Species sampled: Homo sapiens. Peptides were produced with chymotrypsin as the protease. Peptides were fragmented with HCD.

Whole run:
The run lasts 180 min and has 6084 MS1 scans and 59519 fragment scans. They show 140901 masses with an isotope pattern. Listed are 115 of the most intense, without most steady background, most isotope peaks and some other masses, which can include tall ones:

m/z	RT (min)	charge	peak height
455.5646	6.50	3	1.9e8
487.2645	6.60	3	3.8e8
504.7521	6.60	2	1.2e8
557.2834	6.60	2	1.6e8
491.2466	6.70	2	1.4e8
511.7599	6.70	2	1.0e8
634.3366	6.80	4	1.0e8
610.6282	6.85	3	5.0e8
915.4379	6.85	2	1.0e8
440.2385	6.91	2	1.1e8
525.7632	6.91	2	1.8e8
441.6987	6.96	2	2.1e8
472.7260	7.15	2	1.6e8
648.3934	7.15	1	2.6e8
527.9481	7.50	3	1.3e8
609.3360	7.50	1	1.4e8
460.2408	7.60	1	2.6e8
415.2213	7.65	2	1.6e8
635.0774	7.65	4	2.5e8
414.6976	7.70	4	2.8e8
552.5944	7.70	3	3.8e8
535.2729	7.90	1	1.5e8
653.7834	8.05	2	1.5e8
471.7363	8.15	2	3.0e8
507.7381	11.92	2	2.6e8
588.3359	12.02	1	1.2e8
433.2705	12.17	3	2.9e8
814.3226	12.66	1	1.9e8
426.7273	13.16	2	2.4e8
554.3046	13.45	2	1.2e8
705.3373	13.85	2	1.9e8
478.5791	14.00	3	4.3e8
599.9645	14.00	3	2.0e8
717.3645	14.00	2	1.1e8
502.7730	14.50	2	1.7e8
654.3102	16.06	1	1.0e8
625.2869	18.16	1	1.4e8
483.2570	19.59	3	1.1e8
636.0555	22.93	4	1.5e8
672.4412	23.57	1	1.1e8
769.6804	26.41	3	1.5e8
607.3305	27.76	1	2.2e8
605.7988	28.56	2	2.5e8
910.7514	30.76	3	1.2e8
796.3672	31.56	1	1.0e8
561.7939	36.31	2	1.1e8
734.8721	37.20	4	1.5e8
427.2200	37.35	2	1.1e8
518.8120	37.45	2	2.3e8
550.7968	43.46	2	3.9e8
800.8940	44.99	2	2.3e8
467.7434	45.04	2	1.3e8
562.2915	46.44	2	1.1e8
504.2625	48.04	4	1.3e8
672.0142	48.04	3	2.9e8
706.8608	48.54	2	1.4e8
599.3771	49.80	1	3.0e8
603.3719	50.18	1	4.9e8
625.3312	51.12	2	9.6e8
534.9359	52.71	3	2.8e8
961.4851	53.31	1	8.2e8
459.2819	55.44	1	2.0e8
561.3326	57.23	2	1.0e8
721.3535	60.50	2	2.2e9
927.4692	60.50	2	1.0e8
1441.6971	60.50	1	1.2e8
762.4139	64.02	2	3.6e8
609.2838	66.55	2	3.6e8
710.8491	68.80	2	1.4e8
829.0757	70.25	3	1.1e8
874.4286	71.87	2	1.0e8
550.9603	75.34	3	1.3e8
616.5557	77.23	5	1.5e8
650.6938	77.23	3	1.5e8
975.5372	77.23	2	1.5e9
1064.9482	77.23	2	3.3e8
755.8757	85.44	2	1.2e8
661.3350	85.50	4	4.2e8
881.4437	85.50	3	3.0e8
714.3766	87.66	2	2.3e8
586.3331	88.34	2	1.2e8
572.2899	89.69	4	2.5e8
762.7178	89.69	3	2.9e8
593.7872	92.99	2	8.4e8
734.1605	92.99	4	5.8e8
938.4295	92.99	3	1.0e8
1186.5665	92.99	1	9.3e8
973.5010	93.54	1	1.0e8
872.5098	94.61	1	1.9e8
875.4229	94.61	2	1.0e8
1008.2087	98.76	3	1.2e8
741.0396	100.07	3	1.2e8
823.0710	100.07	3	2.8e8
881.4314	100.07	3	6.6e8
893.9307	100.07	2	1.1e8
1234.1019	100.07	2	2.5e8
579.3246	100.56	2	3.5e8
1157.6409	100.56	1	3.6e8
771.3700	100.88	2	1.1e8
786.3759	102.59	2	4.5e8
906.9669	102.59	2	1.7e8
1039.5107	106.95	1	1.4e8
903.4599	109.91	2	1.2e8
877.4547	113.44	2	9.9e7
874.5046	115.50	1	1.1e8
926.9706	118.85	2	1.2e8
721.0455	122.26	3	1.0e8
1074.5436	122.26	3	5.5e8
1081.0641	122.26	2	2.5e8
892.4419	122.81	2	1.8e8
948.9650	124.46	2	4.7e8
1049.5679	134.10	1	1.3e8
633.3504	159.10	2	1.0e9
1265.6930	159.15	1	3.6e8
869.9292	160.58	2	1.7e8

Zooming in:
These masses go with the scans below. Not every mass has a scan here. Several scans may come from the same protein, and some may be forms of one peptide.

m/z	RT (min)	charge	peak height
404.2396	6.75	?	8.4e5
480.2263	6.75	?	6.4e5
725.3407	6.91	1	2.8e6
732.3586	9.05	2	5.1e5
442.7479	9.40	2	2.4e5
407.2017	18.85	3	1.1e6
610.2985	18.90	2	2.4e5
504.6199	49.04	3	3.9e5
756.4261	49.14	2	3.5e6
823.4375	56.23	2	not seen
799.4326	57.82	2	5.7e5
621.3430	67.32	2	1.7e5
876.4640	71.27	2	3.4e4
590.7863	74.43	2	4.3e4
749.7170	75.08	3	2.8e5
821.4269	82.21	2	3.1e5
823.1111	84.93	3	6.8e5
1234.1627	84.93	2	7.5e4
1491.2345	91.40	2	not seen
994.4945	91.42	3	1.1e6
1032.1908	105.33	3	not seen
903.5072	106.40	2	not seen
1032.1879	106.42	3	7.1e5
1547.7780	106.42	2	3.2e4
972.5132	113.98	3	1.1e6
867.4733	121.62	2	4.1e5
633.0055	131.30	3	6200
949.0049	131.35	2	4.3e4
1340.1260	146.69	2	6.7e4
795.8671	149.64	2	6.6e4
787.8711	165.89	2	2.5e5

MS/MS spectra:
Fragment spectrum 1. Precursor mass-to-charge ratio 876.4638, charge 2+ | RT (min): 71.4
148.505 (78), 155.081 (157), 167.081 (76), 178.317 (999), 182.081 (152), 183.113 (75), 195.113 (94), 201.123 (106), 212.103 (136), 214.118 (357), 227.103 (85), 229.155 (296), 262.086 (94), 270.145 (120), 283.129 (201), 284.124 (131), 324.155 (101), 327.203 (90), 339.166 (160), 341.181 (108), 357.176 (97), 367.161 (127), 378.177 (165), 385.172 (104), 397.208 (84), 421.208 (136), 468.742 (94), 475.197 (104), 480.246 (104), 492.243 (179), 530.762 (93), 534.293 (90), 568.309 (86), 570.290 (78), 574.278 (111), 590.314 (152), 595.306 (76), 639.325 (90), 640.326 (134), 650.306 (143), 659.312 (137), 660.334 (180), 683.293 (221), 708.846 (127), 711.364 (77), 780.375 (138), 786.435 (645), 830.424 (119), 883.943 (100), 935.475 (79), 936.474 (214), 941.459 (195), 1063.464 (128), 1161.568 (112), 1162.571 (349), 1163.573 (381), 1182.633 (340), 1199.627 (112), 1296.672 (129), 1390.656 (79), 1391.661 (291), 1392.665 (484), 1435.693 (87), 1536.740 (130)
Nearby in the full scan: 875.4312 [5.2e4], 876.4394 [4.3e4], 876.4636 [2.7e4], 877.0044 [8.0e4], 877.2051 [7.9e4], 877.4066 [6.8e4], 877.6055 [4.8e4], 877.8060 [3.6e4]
Candidate: VNIENPEGIPVKQDSL 0.90
Source protein: Complement C3 (C3, P01024)
Explained peaks: 590.314 = y5 | 786.435 = y7 | 1182.633 = y11 | 1296.672 = y12 | 214.118 = b2 | 327.203 = b3 | 570.290 = b5 | 201.123 = y2-H2O | 534.293 = y10-H2O++ | 640.326 = y12-NH3++ | 284.124 = int PEG | 339.166 = int NIE-H2O | 357.176 = int NIE | 397.208 = int PEGI | 568.309 = int PVKQD

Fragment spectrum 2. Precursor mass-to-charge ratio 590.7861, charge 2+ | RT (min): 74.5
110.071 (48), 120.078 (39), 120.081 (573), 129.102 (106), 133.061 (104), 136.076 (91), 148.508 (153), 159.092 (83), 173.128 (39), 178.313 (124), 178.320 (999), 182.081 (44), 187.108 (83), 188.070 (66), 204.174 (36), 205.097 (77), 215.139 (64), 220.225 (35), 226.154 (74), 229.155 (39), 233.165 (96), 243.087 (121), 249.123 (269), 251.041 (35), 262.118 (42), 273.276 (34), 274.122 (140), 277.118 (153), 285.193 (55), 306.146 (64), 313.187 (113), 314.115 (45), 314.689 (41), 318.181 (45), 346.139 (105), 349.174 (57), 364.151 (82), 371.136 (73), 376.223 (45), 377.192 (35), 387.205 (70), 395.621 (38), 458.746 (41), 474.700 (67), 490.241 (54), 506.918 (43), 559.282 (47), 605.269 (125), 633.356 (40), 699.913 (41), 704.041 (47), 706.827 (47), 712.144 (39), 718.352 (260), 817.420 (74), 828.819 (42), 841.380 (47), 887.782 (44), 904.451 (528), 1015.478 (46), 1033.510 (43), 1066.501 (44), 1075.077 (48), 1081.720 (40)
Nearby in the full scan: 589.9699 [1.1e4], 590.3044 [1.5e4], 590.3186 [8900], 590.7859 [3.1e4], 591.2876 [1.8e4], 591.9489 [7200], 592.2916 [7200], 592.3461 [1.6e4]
Candidate: FESVLDREW 0.99
Source protein: Dermatopontin (DPT, Q07507)
Explained peaks: 205.097 = y1 | 490.241 = y3 | 605.269 = y4 | 718.352 = y5 | 817.420 = y6 | 904.451 = y7 | 277.118 = b2 | 364.151 = b3 | 1015.478 = y8-H2O | 346.139 = b3-H2O | 249.123 = a2 | 120.081 = imm(F) | 159.092 = imm(W)

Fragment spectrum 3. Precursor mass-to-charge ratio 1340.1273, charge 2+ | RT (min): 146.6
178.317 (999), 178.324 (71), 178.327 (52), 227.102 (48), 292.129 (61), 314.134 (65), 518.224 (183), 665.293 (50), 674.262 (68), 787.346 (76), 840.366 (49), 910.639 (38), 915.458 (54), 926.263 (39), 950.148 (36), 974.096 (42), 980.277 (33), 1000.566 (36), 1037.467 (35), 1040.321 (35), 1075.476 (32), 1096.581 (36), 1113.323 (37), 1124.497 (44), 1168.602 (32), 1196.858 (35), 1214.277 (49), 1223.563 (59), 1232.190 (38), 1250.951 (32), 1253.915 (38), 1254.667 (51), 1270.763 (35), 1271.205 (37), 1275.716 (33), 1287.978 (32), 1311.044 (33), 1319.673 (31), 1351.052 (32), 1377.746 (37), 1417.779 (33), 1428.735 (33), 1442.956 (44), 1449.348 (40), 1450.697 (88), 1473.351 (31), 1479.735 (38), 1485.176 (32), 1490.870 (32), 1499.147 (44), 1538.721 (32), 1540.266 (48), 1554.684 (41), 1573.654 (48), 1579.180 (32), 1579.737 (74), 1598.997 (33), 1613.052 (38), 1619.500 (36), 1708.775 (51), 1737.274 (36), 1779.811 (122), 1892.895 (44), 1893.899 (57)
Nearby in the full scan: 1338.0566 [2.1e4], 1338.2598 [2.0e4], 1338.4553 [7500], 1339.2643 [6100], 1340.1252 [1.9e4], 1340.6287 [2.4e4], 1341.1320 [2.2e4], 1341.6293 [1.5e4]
Candidate: SNLDEDIIAEENIVSRSEFPESW 0.99
Source protein: Complement C3 (C3, P01024)
Explained peaks: 292.129 = y2 | 518.224 = y4 | 665.293 = y5 | 1037.467 = y8 | 1124.497 = y9 | 1223.563 = y10 | 1450.697 = y12 | 1579.737 = y13 | 1708.775 = y14 | 1779.811 = y15 | 1892.895 = y16 | 674.262 = b6 | 787.346 = b7 | 1538.721 = b14-NH3 | 314.134 = int PES | 1893.899 = y16 isotope

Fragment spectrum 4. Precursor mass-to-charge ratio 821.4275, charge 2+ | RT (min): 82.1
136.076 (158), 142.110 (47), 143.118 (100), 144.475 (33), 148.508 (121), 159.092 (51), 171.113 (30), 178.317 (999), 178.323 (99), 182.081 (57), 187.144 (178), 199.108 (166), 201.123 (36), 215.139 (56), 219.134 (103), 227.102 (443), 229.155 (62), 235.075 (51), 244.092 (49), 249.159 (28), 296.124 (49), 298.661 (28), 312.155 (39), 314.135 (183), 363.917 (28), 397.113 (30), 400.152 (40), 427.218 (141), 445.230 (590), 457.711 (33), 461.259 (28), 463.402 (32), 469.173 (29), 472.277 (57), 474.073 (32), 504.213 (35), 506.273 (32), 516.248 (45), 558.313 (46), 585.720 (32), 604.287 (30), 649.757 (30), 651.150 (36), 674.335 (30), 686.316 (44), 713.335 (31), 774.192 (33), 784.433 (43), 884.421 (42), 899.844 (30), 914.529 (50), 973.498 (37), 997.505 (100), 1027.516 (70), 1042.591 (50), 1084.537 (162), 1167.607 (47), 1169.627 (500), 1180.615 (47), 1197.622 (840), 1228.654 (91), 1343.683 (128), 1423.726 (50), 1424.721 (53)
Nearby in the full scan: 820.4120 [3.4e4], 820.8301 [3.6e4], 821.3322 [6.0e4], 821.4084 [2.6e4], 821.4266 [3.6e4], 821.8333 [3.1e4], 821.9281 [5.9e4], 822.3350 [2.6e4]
Candidate: GIQDGEQRISLPESL 0.99
Source protein: Complement C3 (C3, P01024)
Explained peaks: 219.134 = y2 | 445.230 = y4 | 558.313 = y5 | 914.529 = y8 | 1042.591 = y9 | 1228.654 = y11 | 1343.683 = y12 | 171.113 = b2 | 884.421 = b8 | 997.505 = b9 | 1084.537 = b10 | 1197.622 = b11 | 1423.726 = b13 | 201.123 = y2-H2O | 427.218 = y4-H2O | 143.118 = a2 | 1169.627 = a11 | 296.124 = int PES-H2O | 314.135 = int PES | 1424.721 = b13 isotope

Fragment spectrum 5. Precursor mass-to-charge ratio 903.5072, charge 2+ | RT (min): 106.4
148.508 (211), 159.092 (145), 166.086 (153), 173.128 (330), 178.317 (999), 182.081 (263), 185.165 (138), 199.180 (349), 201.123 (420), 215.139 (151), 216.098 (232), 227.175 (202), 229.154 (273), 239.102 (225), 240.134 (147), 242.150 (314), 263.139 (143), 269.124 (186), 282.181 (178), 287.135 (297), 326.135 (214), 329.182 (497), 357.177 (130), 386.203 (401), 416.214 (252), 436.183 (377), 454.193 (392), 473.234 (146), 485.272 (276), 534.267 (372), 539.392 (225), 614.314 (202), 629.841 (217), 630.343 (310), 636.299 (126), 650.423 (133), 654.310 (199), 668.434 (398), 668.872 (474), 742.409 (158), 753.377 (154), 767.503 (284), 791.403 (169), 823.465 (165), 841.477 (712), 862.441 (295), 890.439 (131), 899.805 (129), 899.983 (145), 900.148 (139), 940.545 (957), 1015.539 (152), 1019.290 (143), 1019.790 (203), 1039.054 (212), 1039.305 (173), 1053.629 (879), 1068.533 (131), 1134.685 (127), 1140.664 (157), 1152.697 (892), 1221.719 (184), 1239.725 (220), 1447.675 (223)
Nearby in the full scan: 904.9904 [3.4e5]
Candidate: GTQVVEKVVLVSLQSGY 0.99
Source protein: Complement C3 (C3, P01024)
Explained peaks: 182.081 = y1 | 239.102 = y2 | 326.135 = y3 | 454.193 = y4 | 654.310 = y6 | 753.377 = y7 | 287.135 = b3 | 386.203 = b4 | 485.272 = b5 | 614.314 = b6 | 742.409 = b7 | 841.477 = b8 | 940.545 = b9 | 1053.629 = b10 | 1152.697 = b11 | 1239.725 = b12 | 436.183 = y4-H2O | 636.299 = y6-H2O | 269.124 = b3-H2O | 823.465 = b8-H2O | 1134.685 = b11-H2O | 1221.719 = b12-H2O | 173.128 = int SL-CO | 201.123 = int SL | 216.098 = int QS | 242.150 = int LQ | 329.182 = int TQV | 416.214 = int SLQS

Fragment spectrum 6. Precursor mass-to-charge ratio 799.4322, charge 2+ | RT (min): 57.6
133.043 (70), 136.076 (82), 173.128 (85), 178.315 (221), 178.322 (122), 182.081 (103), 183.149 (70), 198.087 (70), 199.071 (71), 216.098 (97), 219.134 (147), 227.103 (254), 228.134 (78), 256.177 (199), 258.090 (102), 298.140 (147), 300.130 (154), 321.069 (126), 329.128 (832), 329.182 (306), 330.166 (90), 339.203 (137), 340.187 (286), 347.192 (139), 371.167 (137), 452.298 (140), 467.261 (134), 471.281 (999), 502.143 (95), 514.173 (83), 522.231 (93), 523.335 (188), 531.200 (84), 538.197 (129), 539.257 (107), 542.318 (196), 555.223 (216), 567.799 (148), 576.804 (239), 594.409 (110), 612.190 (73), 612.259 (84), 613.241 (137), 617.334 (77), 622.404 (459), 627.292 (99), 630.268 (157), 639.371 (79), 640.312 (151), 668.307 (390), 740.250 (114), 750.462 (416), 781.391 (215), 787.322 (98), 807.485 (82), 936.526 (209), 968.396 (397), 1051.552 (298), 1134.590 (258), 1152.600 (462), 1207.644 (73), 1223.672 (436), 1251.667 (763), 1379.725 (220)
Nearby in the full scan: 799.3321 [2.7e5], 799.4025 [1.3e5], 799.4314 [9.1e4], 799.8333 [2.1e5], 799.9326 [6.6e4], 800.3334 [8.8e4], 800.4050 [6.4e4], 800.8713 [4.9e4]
Candidate: RVPVAVQGEDTVQSL 0.99
Source protein: Complement C3 (C3, P01024)
Explained peaks: 219.134 = y2 | 347.192 = y3 | 256.177 = b2 | 452.298 = b4 | 523.335 = b5 | 622.404 = b6 | 750.462 = b7 | 807.485 = b8 | 936.526 = b9 | 1051.552 = b10 | 1152.600 = b11 | 576.804 = b11++ | 1251.667 = b12 | 1379.725 = b13 | 329.182 = y3-H2O | 330.166 = y3-NH3 | 1134.590 = b11-H2O | 567.799 = b11-H2O++ | 617.334 = b12-H2O++ | 594.409 = a6 | 1223.672 = a12

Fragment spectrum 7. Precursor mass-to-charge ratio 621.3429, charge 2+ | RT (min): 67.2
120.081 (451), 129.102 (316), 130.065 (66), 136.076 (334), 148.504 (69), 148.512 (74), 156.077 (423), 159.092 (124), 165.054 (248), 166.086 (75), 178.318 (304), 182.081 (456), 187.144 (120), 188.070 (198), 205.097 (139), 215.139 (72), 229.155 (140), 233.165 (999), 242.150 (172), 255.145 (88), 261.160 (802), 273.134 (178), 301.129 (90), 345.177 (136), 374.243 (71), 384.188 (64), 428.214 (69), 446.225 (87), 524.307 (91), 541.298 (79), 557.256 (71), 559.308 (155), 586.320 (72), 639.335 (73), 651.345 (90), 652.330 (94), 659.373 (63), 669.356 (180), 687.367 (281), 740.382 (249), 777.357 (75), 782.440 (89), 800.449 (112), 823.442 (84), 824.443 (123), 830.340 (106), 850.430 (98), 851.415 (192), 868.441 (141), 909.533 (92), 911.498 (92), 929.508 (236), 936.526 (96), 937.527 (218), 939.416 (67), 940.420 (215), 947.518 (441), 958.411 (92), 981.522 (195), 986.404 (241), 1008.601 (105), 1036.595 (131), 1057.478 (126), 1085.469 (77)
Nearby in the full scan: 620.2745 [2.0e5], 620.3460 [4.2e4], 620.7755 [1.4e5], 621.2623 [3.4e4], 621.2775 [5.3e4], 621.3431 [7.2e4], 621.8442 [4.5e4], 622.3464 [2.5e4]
Candidate: LFIQTDKTIY 0.99
Source protein: Complement C3 (C3, P01024)
Explained peaks: 182.081 = y1 | 524.307 = y4 | 639.335 = y5 | 740.382 = y6 | 868.441 = y7 | 981.522 = y8 | 261.160 = b2 | 374.243 = b3 | 947.518 = b8 | 850.430 = y7-H2O | 851.415 = y7-NH3 | 586.320 = b5-NH3 | 929.508 = b8-H2O | 233.165 = a2 | 187.144 = int TI-CO | 215.139 = int TI | 242.150 = int IQ | 345.177 = int TDK | 446.225 = int TDKT | 120.081 = imm(F) | 136.076 = imm(Y)

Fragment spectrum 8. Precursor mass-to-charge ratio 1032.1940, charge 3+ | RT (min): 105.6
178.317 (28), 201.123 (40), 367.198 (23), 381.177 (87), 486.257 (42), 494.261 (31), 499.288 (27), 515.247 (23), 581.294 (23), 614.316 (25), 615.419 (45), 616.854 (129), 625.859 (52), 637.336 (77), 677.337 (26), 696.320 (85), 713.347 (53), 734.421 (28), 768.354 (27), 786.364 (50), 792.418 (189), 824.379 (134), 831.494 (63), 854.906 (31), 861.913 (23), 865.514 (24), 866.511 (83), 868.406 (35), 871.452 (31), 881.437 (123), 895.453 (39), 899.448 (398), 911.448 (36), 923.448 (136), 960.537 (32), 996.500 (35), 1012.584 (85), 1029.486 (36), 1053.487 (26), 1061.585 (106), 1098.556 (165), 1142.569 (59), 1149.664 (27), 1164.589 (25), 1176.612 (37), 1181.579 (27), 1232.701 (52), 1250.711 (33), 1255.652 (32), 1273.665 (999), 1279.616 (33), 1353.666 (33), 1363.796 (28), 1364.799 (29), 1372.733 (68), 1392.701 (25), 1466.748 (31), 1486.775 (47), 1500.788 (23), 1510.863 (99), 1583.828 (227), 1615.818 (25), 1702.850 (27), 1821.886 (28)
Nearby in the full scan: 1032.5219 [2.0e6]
Candidate: EGVQKEDIPPADLSDQVPDTESETRILL 0.90
Source protein: Complement C3 (C3, P01024)
Explained peaks: 615.419 = y5 | 831.494 = y7 | 960.537 = y8 | 1061.585 = y9 | 1176.612 = y10 | 1273.665 = y11 | 637.336 = y11++ | 1372.733 = y12 | 1500.788 = y13 | 1615.818 = y14 | 1702.850 = y15 | 1098.556 = y20++ | 786.364 = b7 | 899.448 = b8 | 996.500 = b9 | 1164.589 = b11 | 1279.616 = b12 | 1392.701 = b13 | 861.913 = b16++ | 1821.886 = b17 | 911.448 = b17++ | 1255.652 = y11-H2O | 768.354 = b7-H2O | 881.437 = b8-H2O | 871.452 = a8 | 201.123 = int LS | 381.177 = int PPAD | 486.257 = int KEDI | 494.261 = int PPADL | 581.294 = int PPADLS

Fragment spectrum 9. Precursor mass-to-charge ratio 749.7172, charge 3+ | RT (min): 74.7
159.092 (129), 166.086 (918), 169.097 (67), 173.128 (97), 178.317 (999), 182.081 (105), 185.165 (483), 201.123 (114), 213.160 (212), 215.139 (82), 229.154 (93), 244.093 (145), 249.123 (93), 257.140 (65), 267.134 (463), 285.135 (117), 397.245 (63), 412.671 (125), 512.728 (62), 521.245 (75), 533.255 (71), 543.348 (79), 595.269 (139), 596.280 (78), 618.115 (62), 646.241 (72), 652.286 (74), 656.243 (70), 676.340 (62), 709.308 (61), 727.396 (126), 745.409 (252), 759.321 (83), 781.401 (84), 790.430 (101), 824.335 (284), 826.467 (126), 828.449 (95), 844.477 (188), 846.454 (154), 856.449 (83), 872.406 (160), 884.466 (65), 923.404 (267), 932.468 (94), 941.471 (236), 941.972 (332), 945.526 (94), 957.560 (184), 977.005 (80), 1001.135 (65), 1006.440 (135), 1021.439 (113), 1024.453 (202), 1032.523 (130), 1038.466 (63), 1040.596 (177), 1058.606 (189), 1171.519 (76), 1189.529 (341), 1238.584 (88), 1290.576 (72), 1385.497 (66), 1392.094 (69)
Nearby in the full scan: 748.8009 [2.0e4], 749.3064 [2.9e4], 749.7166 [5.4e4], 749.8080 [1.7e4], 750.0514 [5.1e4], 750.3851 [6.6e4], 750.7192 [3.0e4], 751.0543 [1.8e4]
Candidate: VLSSEKTVLTPATN[Deamidated]HMGNVTF 0.65; else VLSSEKTVLTPATNHMGN[Deamidated]VTF 0.30
Source protein: Complement C3 (C3, P01024)
Explained peaks (top candidate): 166.086 = y1 | 267.134 = y2 | 1021.439 = y9 | 1189.529 = y11 | 595.269 = y11++ | 1290.576 = y12 | 213.160 = b2 | 745.409 = b7 | 844.477 = b8 | 957.560 = b9 | 1058.606 = b10 | 941.471 = b18++ | 249.123 = y2-H2O | 1171.519 = y11-H2O | 727.396 = b7-H2O | 826.467 = b8-H2O | 1040.596 = b10-H2O | 932.468 = b18-H2O++ | 1032.523 = b20-H2O++ | 185.165 = a2 | 169.097 = int PA | 173.128 = int LS-CO | 201.123 = int LS | 215.139 = int LT | 941.972 = b18++ isotope

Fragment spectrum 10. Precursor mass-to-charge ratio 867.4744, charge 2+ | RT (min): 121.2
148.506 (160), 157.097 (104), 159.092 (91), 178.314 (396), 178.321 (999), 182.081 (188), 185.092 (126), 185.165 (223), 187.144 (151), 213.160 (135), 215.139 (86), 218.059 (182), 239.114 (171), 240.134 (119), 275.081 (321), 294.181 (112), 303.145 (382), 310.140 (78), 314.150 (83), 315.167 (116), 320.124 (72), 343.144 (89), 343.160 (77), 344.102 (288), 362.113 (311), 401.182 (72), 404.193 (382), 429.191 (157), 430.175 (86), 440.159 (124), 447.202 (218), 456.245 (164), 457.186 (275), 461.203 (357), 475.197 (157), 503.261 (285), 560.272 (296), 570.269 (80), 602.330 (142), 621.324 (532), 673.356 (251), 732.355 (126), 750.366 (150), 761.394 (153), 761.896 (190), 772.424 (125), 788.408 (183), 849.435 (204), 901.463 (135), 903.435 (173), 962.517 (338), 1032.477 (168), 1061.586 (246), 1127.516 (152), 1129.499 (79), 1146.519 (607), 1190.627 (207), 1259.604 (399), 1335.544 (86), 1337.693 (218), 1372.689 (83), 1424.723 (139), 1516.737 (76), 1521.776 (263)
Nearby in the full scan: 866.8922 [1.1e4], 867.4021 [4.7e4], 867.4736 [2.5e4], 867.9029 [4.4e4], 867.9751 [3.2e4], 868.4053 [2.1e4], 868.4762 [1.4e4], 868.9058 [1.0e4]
Candidate: VLPSFEVIVEPTEKF 0.99
Source protein: Complement C3 (C3, P01024)
Explained peaks: 294.181 = y2 | 621.324 = y5 | 750.366 = y6 | 849.435 = y7 | 962.517 = y8 | 1061.586 = y9 | 1190.627 = y10 | 1337.693 = y11 | 1424.723 = y12 | 1521.776 = y13 | 761.394 = y13++ | 213.160 = b2 | 673.356 = b6 | 772.424 = b7 | 732.355 = y6-H2O | 185.165 = a2 | 456.245 = int PTEK | 461.203 = int PSFE | 560.272 = int PSFEV | 761.896 = y13++ isotope

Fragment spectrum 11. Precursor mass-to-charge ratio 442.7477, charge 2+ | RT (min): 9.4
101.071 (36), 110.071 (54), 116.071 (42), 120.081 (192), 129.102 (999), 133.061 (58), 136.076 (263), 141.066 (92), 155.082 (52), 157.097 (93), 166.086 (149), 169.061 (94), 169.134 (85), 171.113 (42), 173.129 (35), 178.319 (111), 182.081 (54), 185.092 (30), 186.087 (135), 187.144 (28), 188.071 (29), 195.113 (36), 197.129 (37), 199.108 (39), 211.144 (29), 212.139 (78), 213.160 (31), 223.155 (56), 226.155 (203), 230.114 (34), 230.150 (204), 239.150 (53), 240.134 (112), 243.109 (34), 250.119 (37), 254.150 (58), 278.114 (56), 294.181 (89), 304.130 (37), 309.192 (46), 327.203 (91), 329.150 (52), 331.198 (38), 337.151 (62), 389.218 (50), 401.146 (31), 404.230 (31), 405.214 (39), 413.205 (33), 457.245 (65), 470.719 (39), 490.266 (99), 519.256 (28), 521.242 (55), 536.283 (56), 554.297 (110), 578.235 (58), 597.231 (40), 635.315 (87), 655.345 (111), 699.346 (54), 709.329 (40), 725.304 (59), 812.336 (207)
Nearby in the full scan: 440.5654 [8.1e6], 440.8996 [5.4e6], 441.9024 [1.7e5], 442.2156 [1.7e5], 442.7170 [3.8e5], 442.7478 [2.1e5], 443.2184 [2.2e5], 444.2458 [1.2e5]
Candidate: TKTPKYF 0.99
Source protein: Complement C3 (C3, P01024)
Explained peaks: 166.086 = y1 | 329.150 = y2 | 457.245 = y3 | 554.297 = y4 | 655.345 = y5 | 230.150 = b2 | 331.198 = b3 | 536.283 = y4-H2O | 212.139 = b2-H2O | 309.192 = int KTP-H2O | 327.203 = int KTP | 389.218 = int PKY | 490.266 = int TPKY | 120.081 = imm(F) | 136.076 = imm(Y)

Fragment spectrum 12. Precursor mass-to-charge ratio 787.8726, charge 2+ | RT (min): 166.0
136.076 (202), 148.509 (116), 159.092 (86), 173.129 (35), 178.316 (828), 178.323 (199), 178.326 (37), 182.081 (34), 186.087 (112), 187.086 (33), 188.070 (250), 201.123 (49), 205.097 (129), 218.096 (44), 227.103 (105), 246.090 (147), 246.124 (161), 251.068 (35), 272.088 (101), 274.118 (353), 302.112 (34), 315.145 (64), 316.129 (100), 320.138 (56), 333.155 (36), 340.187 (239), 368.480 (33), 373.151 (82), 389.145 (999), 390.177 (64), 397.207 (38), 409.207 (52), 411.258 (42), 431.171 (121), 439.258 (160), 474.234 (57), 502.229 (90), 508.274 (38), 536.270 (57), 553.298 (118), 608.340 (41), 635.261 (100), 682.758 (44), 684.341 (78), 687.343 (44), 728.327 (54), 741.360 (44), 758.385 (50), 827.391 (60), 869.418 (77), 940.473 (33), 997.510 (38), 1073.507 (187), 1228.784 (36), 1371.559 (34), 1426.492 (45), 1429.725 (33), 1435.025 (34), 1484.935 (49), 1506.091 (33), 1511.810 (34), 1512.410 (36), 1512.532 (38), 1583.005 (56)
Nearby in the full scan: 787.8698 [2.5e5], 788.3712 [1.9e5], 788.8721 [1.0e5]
Candidate: SWDIPELVNMGQW 0.98
Source protein: Complement C3 (C3, P01024)
Explained peaks: 205.097 = y1 | 333.155 = y2 | 390.177 = y3 | 635.261 = y5 | 1073.507 = y9 | 274.118 = b2 | 389.145 = b3 | 502.229 = b4 | 728.327 = b6 | 940.473 = b8 | 187.086 = y1-H2O | 315.145 = y2-H2O | 316.129 = y2-NH3 | 373.151 = y3-NH3 | 246.124 = a2 | 474.234 = a4 | 340.187 = int IPE | 431.171 = int NMGQ | 439.258 = int PELV | 553.298 = int PELVN | 684.341 = int PELVNM | 159.092 = imm(W)

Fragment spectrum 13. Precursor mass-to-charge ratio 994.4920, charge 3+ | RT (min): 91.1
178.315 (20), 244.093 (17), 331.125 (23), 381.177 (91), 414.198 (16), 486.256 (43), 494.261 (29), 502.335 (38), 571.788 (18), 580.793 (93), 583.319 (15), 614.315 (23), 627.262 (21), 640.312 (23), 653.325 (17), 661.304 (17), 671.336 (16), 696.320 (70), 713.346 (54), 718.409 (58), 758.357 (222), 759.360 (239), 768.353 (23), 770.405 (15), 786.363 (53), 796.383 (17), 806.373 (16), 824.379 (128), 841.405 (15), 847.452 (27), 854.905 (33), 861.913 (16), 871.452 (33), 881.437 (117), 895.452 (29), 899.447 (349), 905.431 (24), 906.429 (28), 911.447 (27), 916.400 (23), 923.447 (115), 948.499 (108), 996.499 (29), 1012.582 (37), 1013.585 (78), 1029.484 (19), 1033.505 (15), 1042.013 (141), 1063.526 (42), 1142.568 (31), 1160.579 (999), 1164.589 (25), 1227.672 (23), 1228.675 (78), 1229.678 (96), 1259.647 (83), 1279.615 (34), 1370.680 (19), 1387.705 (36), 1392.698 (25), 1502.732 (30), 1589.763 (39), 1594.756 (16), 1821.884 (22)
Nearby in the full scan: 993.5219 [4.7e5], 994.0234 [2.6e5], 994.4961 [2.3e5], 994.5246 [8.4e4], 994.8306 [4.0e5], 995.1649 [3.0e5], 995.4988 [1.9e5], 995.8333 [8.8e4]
Compared with scan 8, this peptide measures about 113.11 Da lighter. Recurring here: that scan's b8, b9, b11, b12, b13, b16++, b17 and b17++. Shifted by that mass, divided by the ion's charge: that scan's y9 to 948.499 (y8 here), y10 to 1063.526 (y9 here), y11 to 1160.579 (y10 here), y11++ to 580.793 (y10++ here), y12 to 1259.647 (y11 here).
Candidate: EGVQKEDIPPADLSDQVPDTESETRIL 0.99
Source protein: Complement C3 (C3, P01024)
Explained peaks: 502.335 = y4 | 718.409 = y6 | 847.452 = y7 | 948.499 = y8 | 1063.526 = y9 | 1160.579 = y10 | 580.793 = y10++ | 1259.647 = y11 | 1387.705 = y12 | 1502.732 = y13 | 1589.763 = y14 | 1042.013 = y19++ | 414.198 = b4 | 671.336 = b6 | 786.363 = b7 | 899.447 = b8 | 996.499 = b9 | 1164.589 = b11 | 1279.615 = b12 | 640.312 = b12++ | 1392.698 = b13 | 1594.756 = b15 | 861.913 = b16++ | 1821.884 = b17 | 911.447 = b17++ | 1142.568 = y10-H2O | 571.788 = y10-H2O++ | 1370.680 = y12-NH3 | 1033.505 = y19-NH3++ | 653.325 = b6-H2O | 768.353 = b7-H2O | 881.437 = b8-H2O | 871.452 = a8 | 244.093 = int DQ | 331.125 = int SDQ | 381.177 = int PPAD | 486.256 = int KEDI | 494.261 = int PPADL

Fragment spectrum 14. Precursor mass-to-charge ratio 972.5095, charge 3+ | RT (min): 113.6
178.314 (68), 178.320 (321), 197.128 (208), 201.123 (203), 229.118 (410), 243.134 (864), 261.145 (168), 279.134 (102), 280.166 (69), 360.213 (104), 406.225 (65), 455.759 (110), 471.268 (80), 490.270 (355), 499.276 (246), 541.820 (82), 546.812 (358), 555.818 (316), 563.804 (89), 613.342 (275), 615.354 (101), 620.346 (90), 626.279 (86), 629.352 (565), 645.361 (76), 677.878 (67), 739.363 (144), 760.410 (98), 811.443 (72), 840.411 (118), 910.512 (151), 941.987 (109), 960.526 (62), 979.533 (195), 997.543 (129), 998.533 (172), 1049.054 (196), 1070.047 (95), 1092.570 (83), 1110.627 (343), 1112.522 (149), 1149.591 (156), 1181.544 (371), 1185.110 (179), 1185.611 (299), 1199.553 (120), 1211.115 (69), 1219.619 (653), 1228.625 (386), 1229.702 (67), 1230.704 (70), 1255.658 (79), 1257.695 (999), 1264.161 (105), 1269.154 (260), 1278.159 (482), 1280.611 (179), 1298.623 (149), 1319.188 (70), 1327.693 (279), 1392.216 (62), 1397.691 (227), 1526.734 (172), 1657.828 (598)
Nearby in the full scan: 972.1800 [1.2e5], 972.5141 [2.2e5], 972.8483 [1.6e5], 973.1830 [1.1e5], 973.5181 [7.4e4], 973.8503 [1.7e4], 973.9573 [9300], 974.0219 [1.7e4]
Candidate: VSATVILHSGSDMVQAERSGIPIVTSPY picked at isotope +1 0.50
Source protein: Complement C3 (C3, P01024), if the peptide is right
Explained peaks: 279.134 = y2 | 1298.623 = b13 | 1397.691 = b14 | 1070.047 = b21++ | 1149.591 = b12-H2O | 1280.611 = b13-H2O

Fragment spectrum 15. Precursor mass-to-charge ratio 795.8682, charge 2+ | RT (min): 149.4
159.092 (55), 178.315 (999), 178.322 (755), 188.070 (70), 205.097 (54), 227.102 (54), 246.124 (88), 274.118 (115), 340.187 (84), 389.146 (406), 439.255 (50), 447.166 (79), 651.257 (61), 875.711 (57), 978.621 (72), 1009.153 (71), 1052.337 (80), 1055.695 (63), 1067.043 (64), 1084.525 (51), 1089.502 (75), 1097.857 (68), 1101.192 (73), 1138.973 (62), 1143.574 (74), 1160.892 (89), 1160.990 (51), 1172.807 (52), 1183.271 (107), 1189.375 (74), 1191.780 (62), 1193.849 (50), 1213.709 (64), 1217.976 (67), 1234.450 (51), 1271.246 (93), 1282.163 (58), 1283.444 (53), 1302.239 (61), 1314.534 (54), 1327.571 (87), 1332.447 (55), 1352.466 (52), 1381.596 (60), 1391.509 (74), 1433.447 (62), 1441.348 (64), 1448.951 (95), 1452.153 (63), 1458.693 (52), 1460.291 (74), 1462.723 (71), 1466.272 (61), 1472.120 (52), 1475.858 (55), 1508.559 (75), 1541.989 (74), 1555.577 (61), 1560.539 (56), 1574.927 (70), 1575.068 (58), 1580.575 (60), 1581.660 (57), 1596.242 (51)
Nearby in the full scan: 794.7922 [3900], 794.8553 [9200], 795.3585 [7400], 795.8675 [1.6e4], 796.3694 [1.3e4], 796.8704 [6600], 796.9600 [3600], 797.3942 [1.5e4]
Against scan 12, the neutral mass is about 15.99 Da heavier. Shared peaks include that scan's b2, b3 and y1. Shifted by that mass: that scan's y5 to 651.257, y9 to 1089.502.
Candidate: SWDIPELVNM[Oxidation]GQW 0.90
Source protein: Complement C3 (C3, P01024)
Explained peaks: 205.097 = y1 | 651.257 = y5 | 1089.502 = y9 | 274.118 = b2 | 389.146 = b3 | 246.124 = a2 | 159.092 = imm(W)

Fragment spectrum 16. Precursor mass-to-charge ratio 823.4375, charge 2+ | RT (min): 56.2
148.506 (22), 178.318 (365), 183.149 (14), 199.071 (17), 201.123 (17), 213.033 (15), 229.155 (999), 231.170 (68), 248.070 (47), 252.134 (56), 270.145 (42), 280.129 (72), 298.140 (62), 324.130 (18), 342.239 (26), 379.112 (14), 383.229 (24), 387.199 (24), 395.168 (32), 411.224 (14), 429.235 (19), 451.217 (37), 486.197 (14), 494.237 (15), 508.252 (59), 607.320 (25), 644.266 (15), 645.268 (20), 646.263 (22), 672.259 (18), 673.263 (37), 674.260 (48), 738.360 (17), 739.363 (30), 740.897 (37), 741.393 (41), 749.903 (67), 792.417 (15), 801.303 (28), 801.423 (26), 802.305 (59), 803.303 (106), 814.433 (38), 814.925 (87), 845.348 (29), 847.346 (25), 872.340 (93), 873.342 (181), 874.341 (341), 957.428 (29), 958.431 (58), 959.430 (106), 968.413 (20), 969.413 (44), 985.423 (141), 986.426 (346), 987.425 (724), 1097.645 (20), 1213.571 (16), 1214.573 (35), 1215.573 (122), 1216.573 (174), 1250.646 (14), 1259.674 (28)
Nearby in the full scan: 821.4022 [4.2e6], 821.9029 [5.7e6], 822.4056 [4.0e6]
Candidate: RTELRPGETLNVNF 0.60
Source protein: Complement C3 (C3, P01024), if the peptide is right
Explained peaks: 280.129 = y2 | 1259.674 = y11 | 387.199 = b3 | 740.897 = b13++ | 1250.646 = b11-NH3 | 814.433 = parent-H2O++ | 814.925 = parent-NH3++ | 741.393 = b13++ isotope

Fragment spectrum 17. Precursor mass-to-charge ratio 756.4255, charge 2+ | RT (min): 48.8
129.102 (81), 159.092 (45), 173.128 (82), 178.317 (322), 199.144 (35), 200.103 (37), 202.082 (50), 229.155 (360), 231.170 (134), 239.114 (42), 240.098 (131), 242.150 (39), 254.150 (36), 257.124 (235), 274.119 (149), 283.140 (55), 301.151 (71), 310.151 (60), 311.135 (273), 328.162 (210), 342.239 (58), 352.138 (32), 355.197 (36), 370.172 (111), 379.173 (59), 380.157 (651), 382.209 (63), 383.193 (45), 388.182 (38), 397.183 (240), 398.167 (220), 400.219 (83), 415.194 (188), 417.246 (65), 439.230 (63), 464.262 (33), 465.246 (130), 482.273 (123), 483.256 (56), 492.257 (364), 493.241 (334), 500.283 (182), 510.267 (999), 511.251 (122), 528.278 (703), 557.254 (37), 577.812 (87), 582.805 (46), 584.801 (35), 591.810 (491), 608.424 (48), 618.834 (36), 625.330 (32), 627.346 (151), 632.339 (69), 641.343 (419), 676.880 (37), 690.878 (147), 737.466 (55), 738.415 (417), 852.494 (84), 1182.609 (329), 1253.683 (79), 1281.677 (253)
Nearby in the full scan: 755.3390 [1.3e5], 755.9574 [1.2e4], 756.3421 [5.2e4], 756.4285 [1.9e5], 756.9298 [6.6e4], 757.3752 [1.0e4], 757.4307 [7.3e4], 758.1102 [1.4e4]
Candidate: KRIPIEDGSGEVVL 0.90
Source protein: Complement C3 (C3, P01024)
Explained peaks: 231.170 = y2 | 608.424 = b5 | 737.466 = b6 | 852.494 = b7 | 1182.609 = b11 | 591.810 = b11++ | 1281.677 = b12 | 641.343 = b12++ | 690.878 = b13++ | 582.805 = b11-H2O++ | 632.339 = b12-H2O++ | 1253.683 = a12 | 202.082 = int GSG

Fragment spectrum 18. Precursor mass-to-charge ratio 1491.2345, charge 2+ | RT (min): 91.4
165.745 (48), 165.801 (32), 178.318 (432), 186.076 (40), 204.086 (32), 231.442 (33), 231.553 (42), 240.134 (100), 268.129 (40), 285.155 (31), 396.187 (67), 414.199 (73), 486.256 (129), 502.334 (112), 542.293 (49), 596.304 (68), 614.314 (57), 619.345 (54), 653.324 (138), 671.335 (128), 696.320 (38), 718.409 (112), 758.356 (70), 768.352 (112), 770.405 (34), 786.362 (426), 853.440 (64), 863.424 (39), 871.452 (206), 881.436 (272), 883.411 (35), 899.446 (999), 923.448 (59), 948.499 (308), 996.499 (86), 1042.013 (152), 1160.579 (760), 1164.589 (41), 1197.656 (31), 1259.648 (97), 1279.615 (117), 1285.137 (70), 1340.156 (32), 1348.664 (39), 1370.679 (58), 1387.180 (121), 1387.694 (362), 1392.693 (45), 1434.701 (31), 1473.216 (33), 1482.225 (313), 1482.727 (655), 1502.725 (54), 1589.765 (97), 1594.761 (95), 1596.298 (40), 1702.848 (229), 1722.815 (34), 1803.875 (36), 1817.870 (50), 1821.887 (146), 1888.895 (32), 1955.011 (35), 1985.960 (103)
Same neutral mass as scan 13, in a different charge state and at about the same time. Shared peaks include scan 13's y6, y8, y10, y11, y12, y13, y14 and y19++.
Candidate: EGVQKEDIPPADLSDQVPDTESETRIL 0.99
Source protein: Complement C3 (C3, P01024)
Explained peaks: 502.334 = y4 | 718.409 = y6 | 948.499 = y8 | 1160.579 = y10 | 1259.648 = y11 | 1387.694 = y12 | 1502.725 = y13 | 1589.765 = y14 | 1702.848 = y15 | 1817.870 = y16 | 1985.960 = y18 | 1042.013 = y19++ | 1348.664 = y24++ | 414.199 = b4 | 542.293 = b5 | 671.335 = b6 | 786.362 = b7 | 899.446 = b8 | 996.499 = b9 | 1164.589 = b11 | 1279.615 = b12 | 1392.693 = b13 | 1594.761 = b15 | 1722.815 = b16 | 1821.887 = b17 | 1370.679 = y12-NH3 | 1340.156 = y24-NH3++ | 268.129 = b3-H2O | 396.187 = b4-H2O | 653.324 = b6-H2O | 768.352 = b7-H2O | 881.436 = b8-H2O | 1803.875 = b17-H2O | 871.452 = a8 | 1482.225 = parent-H2O++ | 1482.727 = parent-NH3++ | 285.155 = int GVQ | 486.256 = int KEDI

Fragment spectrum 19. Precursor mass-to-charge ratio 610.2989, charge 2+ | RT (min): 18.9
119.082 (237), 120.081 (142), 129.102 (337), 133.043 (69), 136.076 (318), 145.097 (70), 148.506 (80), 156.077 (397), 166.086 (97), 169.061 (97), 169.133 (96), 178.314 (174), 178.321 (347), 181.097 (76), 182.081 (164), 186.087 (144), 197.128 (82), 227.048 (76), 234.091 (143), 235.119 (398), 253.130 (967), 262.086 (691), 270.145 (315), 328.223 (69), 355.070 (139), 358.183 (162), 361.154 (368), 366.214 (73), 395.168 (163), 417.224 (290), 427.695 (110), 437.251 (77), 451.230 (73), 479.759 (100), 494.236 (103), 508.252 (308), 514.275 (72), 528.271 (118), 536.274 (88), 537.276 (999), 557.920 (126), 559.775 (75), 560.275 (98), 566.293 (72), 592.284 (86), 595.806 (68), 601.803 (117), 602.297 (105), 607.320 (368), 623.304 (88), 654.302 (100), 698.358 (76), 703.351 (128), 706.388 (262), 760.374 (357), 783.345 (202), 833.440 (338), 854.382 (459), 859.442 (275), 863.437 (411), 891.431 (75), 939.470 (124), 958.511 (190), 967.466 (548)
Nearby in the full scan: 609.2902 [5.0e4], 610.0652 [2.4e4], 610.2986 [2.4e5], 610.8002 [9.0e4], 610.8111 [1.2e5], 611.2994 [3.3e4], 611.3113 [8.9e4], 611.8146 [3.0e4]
Candidate: TC[Carbamidomethyl]VVGHEALPH 0.99
Explained peaks: 156.077 = y1 | 253.130 = y2 | 366.214 = y3 | 437.251 = y4 | 566.293 = y5 | 703.351 = y6 | 760.374 = y7 | 859.442 = y8 | 958.511 = y9 | 479.759 = y9++ | 559.775 = y10++ | 262.086 = b2 | 361.154 = b3 | 654.302 = b6 | 783.345 = b7 | 854.382 = b8 | 427.695 = b8++ | 967.466 = b9 | 235.119 = y2-H2O | 234.091 = a2 | 939.470 = a9 | 395.168 = int GHEA | 451.230 = int HEAL | 133.043 = imm(C(cam)) | 560.275 = y10++ isotope

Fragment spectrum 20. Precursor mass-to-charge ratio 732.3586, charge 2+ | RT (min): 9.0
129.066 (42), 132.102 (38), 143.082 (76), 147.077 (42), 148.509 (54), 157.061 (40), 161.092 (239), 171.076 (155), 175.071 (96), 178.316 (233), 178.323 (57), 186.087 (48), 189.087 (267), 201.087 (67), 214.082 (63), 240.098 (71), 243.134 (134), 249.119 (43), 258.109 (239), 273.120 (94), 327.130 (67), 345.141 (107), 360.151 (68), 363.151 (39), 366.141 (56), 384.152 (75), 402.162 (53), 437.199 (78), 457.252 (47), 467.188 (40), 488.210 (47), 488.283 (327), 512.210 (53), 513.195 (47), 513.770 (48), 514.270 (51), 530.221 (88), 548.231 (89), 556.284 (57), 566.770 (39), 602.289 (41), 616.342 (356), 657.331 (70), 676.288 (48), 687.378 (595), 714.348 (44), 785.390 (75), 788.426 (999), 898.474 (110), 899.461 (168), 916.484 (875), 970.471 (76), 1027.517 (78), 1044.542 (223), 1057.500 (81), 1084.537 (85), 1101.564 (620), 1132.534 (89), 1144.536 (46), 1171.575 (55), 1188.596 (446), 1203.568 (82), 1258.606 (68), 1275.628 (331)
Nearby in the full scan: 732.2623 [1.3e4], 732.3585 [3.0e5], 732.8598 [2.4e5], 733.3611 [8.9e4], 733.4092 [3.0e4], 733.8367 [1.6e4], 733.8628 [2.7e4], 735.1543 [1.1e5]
Candidate: TSSSGQQTAQRAEL 0.99
Source protein: Complement C3 (C3, P01024)
Explained peaks: 132.102 = y1 | 488.283 = y4 | 616.342 = y5 | 687.378 = y6 | 788.426 = y7 | 916.484 = y8 | 1044.542 = y9 | 1101.564 = y10 | 1188.596 = y11 | 1275.628 = y12 | 189.087 = b2 | 363.151 = b4 | 548.231 = b6 | 676.288 = b7 | 1132.534 = b11 | 566.770 = b11++ | 1203.568 = b12 | 602.289 = b12++ | 243.134 = y2-H2O | 898.474 = y8-H2O | 899.461 = y8-NH3 | 1027.517 = y9-NH3 | 513.770 = y9-H2O++ | 1084.537 = y10-NH3 | 1171.575 = y11-NH3 | 1258.606 = y12-NH3 | 171.076 = b2-H2O | 258.109 = b3-H2O | 345.141 = b4-H2O | 402.162 = b5-H2O | 530.221 = b6-H2O | 161.092 = a2 | 147.077 = int SS-CO | 157.061 = int SS-H2O | 175.071 = int SS | 186.087 = int GQ | 201.087 = int AE | 273.120 = int SGQ | 360.151 = int SSGQ | 457.252 = int TAQR | 514.270 = y9-H2O++ isotope

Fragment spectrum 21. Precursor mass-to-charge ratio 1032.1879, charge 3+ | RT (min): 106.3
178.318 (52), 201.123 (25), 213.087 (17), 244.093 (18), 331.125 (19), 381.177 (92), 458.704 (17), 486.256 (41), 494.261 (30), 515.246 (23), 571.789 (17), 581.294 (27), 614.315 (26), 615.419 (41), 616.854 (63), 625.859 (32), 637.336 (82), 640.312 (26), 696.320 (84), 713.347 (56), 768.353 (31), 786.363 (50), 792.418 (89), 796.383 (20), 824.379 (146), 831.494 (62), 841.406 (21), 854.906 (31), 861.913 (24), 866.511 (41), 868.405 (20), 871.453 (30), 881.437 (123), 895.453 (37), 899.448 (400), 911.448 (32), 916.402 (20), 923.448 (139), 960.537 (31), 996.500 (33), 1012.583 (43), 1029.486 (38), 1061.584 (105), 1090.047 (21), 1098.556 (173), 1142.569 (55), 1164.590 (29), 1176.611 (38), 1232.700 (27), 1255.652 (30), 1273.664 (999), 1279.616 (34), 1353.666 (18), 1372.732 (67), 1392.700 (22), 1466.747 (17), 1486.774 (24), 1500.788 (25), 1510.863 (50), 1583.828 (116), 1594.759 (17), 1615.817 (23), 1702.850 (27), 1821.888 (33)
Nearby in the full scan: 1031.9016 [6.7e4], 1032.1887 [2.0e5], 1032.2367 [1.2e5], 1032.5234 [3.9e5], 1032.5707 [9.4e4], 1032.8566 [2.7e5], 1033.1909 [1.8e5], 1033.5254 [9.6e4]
The same precursor as scan 8. Recurring here: scan 8's y10, y11, y11++, y12, y13, y14, y15 and y20++.
Candidate: EGVQKEDIPPADLSDQVPDTESETRILL 0.99
Source protein: Complement C3 (C3, P01024)
Explained peaks: 615.419 = y5 | 831.494 = y7 | 960.537 = y8 | 1061.584 = y9 | 1176.611 = y10 | 1273.664 = y11 | 637.336 = y11++ | 1372.732 = y12 | 1500.788 = y13 | 1615.817 = y14 | 1702.850 = y15 | 1098.556 = y20++ | 786.363 = b7 | 899.448 = b8 | 996.500 = b9 | 1164.590 = b11 | 1279.616 = b12 | 640.312 = b12++ | 1392.700 = b13 | 1594.759 = b15 | 861.913 = b16++ | 1821.888 = b17 | 911.448 = b17++ | 1255.652 = y11-H2O | 1090.047 = y20-NH3++ | 768.353 = b7-H2O | 881.437 = b8-H2O | 871.453 = a8 | 201.123 = int LS | 213.087 = int PD | 244.093 = int DQ | 331.125 = int SDQ | 381.177 = int PPAD | 486.256 = int KEDI | 494.261 = int PPADL | 581.294 = int PPADLS

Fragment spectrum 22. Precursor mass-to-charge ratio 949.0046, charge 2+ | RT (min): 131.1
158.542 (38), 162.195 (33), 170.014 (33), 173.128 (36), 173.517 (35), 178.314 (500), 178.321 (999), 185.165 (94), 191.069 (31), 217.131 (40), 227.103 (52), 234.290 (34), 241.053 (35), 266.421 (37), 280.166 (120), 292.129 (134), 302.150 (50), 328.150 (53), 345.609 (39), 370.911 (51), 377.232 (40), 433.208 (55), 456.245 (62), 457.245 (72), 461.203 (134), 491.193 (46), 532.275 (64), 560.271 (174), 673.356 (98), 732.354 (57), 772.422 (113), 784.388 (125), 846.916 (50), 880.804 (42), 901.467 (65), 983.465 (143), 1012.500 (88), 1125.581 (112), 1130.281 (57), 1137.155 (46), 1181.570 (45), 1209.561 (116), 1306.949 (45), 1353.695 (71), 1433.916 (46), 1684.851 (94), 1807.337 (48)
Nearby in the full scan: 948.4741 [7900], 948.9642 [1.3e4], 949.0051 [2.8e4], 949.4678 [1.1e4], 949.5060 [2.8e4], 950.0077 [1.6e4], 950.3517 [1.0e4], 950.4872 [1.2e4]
Relative to scan 10, the neutral mass is about 163.06 Da heavier. Recurring here: scan 10's b6 and b7. Shifted by that mass: scan 10's y2 to 457.245 (y3 here), y5 to 784.388 (y6 here), y7 to 1012.500 (y8 here), y8 to 1125.581 (y9 here), y10 to 1353.695 (y11 here).
Candidate: VLPSFEVIVEPTEKFY 0.90
Source protein: Complement C3 (C3, P01024)
Explained peaks: 457.245 = y3 | 784.388 = y6 | 1012.500 = y8 | 1125.581 = y9 | 1353.695 = y11 | 1684.851 = y14 | 673.356 = b6 | 772.422 = b7 | 185.165 = a2

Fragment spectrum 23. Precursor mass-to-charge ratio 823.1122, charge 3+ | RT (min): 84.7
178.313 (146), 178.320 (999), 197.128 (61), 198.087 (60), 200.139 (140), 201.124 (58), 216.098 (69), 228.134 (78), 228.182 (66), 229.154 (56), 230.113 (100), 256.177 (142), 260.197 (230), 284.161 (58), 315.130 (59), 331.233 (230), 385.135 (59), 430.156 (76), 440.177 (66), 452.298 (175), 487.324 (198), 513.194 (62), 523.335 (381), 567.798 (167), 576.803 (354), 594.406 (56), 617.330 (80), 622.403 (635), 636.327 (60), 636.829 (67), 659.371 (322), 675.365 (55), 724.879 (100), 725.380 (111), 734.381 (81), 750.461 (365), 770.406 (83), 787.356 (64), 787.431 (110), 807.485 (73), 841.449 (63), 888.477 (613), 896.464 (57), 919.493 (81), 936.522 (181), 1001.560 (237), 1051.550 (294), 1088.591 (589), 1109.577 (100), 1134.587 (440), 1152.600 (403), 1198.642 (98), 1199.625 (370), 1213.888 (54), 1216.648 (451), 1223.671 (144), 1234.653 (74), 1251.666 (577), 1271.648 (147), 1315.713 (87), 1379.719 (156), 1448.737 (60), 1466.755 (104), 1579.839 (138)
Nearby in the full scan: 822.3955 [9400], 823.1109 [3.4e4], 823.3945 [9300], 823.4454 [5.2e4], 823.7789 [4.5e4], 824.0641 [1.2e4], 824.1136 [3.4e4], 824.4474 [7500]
Against scan 6, this peptide measures about 869.46 Da heavier. The peaks in common include scan 6's b7, b8, b9, b10, b11, b11++, b12 and b13. Moved by the same mass: that scan's y2 to 1088.591 (y11 here), y3 to 1216.648 (y12 here).
Candidate: RVPVAVQGEDTVQSLTQGDGVAKL 0.99
Source protein: Complement C3 (C3, P01024)
Explained peaks: 260.197 = y2 | 331.233 = y3 | 487.324 = y5 | 659.371 = y7 | 787.431 = y8 | 888.477 = y9 | 1001.560 = y10 | 1088.591 = y11 | 1216.648 = y12 | 1315.713 = y13 | 256.177 = b2 | 452.298 = b4 | 523.335 = b5 | 622.403 = b6 | 750.461 = b7 | 807.485 = b8 | 936.522 = b9 | 1051.550 = b10 | 1152.600 = b11 | 576.803 = b11++ | 1251.666 = b12 | 1379.719 = b13 | 1466.755 = b14 | 1579.839 = b15 | 770.406 = y8-NH3 | 1198.642 = y12-H2O | 1199.625 = y12-NH3 | 919.493 = b9-NH3 | 1134.587 = b11-H2O | 567.798 = b11-H2O++ | 617.330 = b12-H2O++ | 1448.737 = b14-H2O | 724.879 = b14-H2O++ | 896.464 = b17-NH3++ | 228.182 = a2 | 594.406 = a6 | 1223.671 = a12 | 197.128 = int VP | 198.087 = int QS-H2O | 200.139 = int AK | 201.124 = int TV | 216.098 = int QS | 228.134 = int VQ | 230.113 = int TQ | 315.130 = int QGE | 430.156 = int QGED | 725.380 = b14-H2O++ isotope

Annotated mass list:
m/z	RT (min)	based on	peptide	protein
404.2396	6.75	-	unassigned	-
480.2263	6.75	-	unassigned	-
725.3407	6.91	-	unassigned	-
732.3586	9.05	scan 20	TSSSGQQTAQRAEL	C3
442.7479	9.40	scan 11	TKTPKYF	C3
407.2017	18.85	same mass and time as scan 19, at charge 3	TC[Carbamidomethyl]VVGHEALPH	-
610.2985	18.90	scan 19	TC[Carbamidomethyl]VVGHEALPH	-
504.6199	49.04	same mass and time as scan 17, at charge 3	KRIPIEDGSGEVVL	C3
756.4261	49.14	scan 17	KRIPIEDGSGEVVL	C3
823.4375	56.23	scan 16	RTELRPGETLNVNF (uncertain)	C3, if the peptide is right
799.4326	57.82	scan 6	RVPVAVQGEDTVQSL	C3
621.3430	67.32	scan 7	LFIQTDKTIY	C3
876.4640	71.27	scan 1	VNIENPEGIPVKQDSL	C3
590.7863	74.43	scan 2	FESVLDREW	DPT
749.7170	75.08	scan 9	VLSSEKTVLTPATN[Deamidated]HMGNVTF (site uncertain)	C3
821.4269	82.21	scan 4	GIQDGEQRISLPESL	C3
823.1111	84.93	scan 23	RVPVAVQGEDTVQSLTQGDGVAKL	C3
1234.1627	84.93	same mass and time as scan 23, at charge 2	RVPVAVQGEDTVQSLTQGDGVAKL	C3
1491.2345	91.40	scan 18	EGVQKEDIPPADLSDQVPDTESETRIL	C3
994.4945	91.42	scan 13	EGVQKEDIPPADLSDQVPDTESETRIL	C3
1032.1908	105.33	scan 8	EGVQKEDIPPADLSDQVPDTESETRILL	C3
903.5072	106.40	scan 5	GTQVVEKVVLVSLQSGY	C3
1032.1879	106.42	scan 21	EGVQKEDIPPADLSDQVPDTESETRILL	C3
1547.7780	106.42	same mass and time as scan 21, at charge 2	EGVQKEDIPPADLSDQVPDTESETRILL	C3
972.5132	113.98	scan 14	VSATVILHSGSDMVQAERSGIPIVTSPY picked at isotope +1 (uncertain)	C3, if the peptide is right
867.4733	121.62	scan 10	VLPSFEVIVEPTEKF	C3
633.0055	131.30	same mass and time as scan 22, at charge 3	VLPSFEVIVEPTEKFY	C3
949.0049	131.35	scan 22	VLPSFEVIVEPTEKFY	C3
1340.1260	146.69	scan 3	SNLDEDIIAEENIVSRSEFPESW	C3
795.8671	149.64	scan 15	SWDIPELVNM[Oxidation]GQW	C3
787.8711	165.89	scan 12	SWDIPELVNMGQW	C3

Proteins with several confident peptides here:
- Scans 1, 3, 4, 5, 6, 7, 8, 9, 10, 11, 12, 13, 15, 17, 18, 20, 21, 22 and 23: 16 peptides of Complement C3 (C3, P01024). These scans cover residues 68-88, 113-139, 165-180, 192-204, 228-243, 274-302, 358-364, 386-409, 647-660, 749-771 and 955-982 of its 1663 residues. Scans 14 and 16 may belong here too.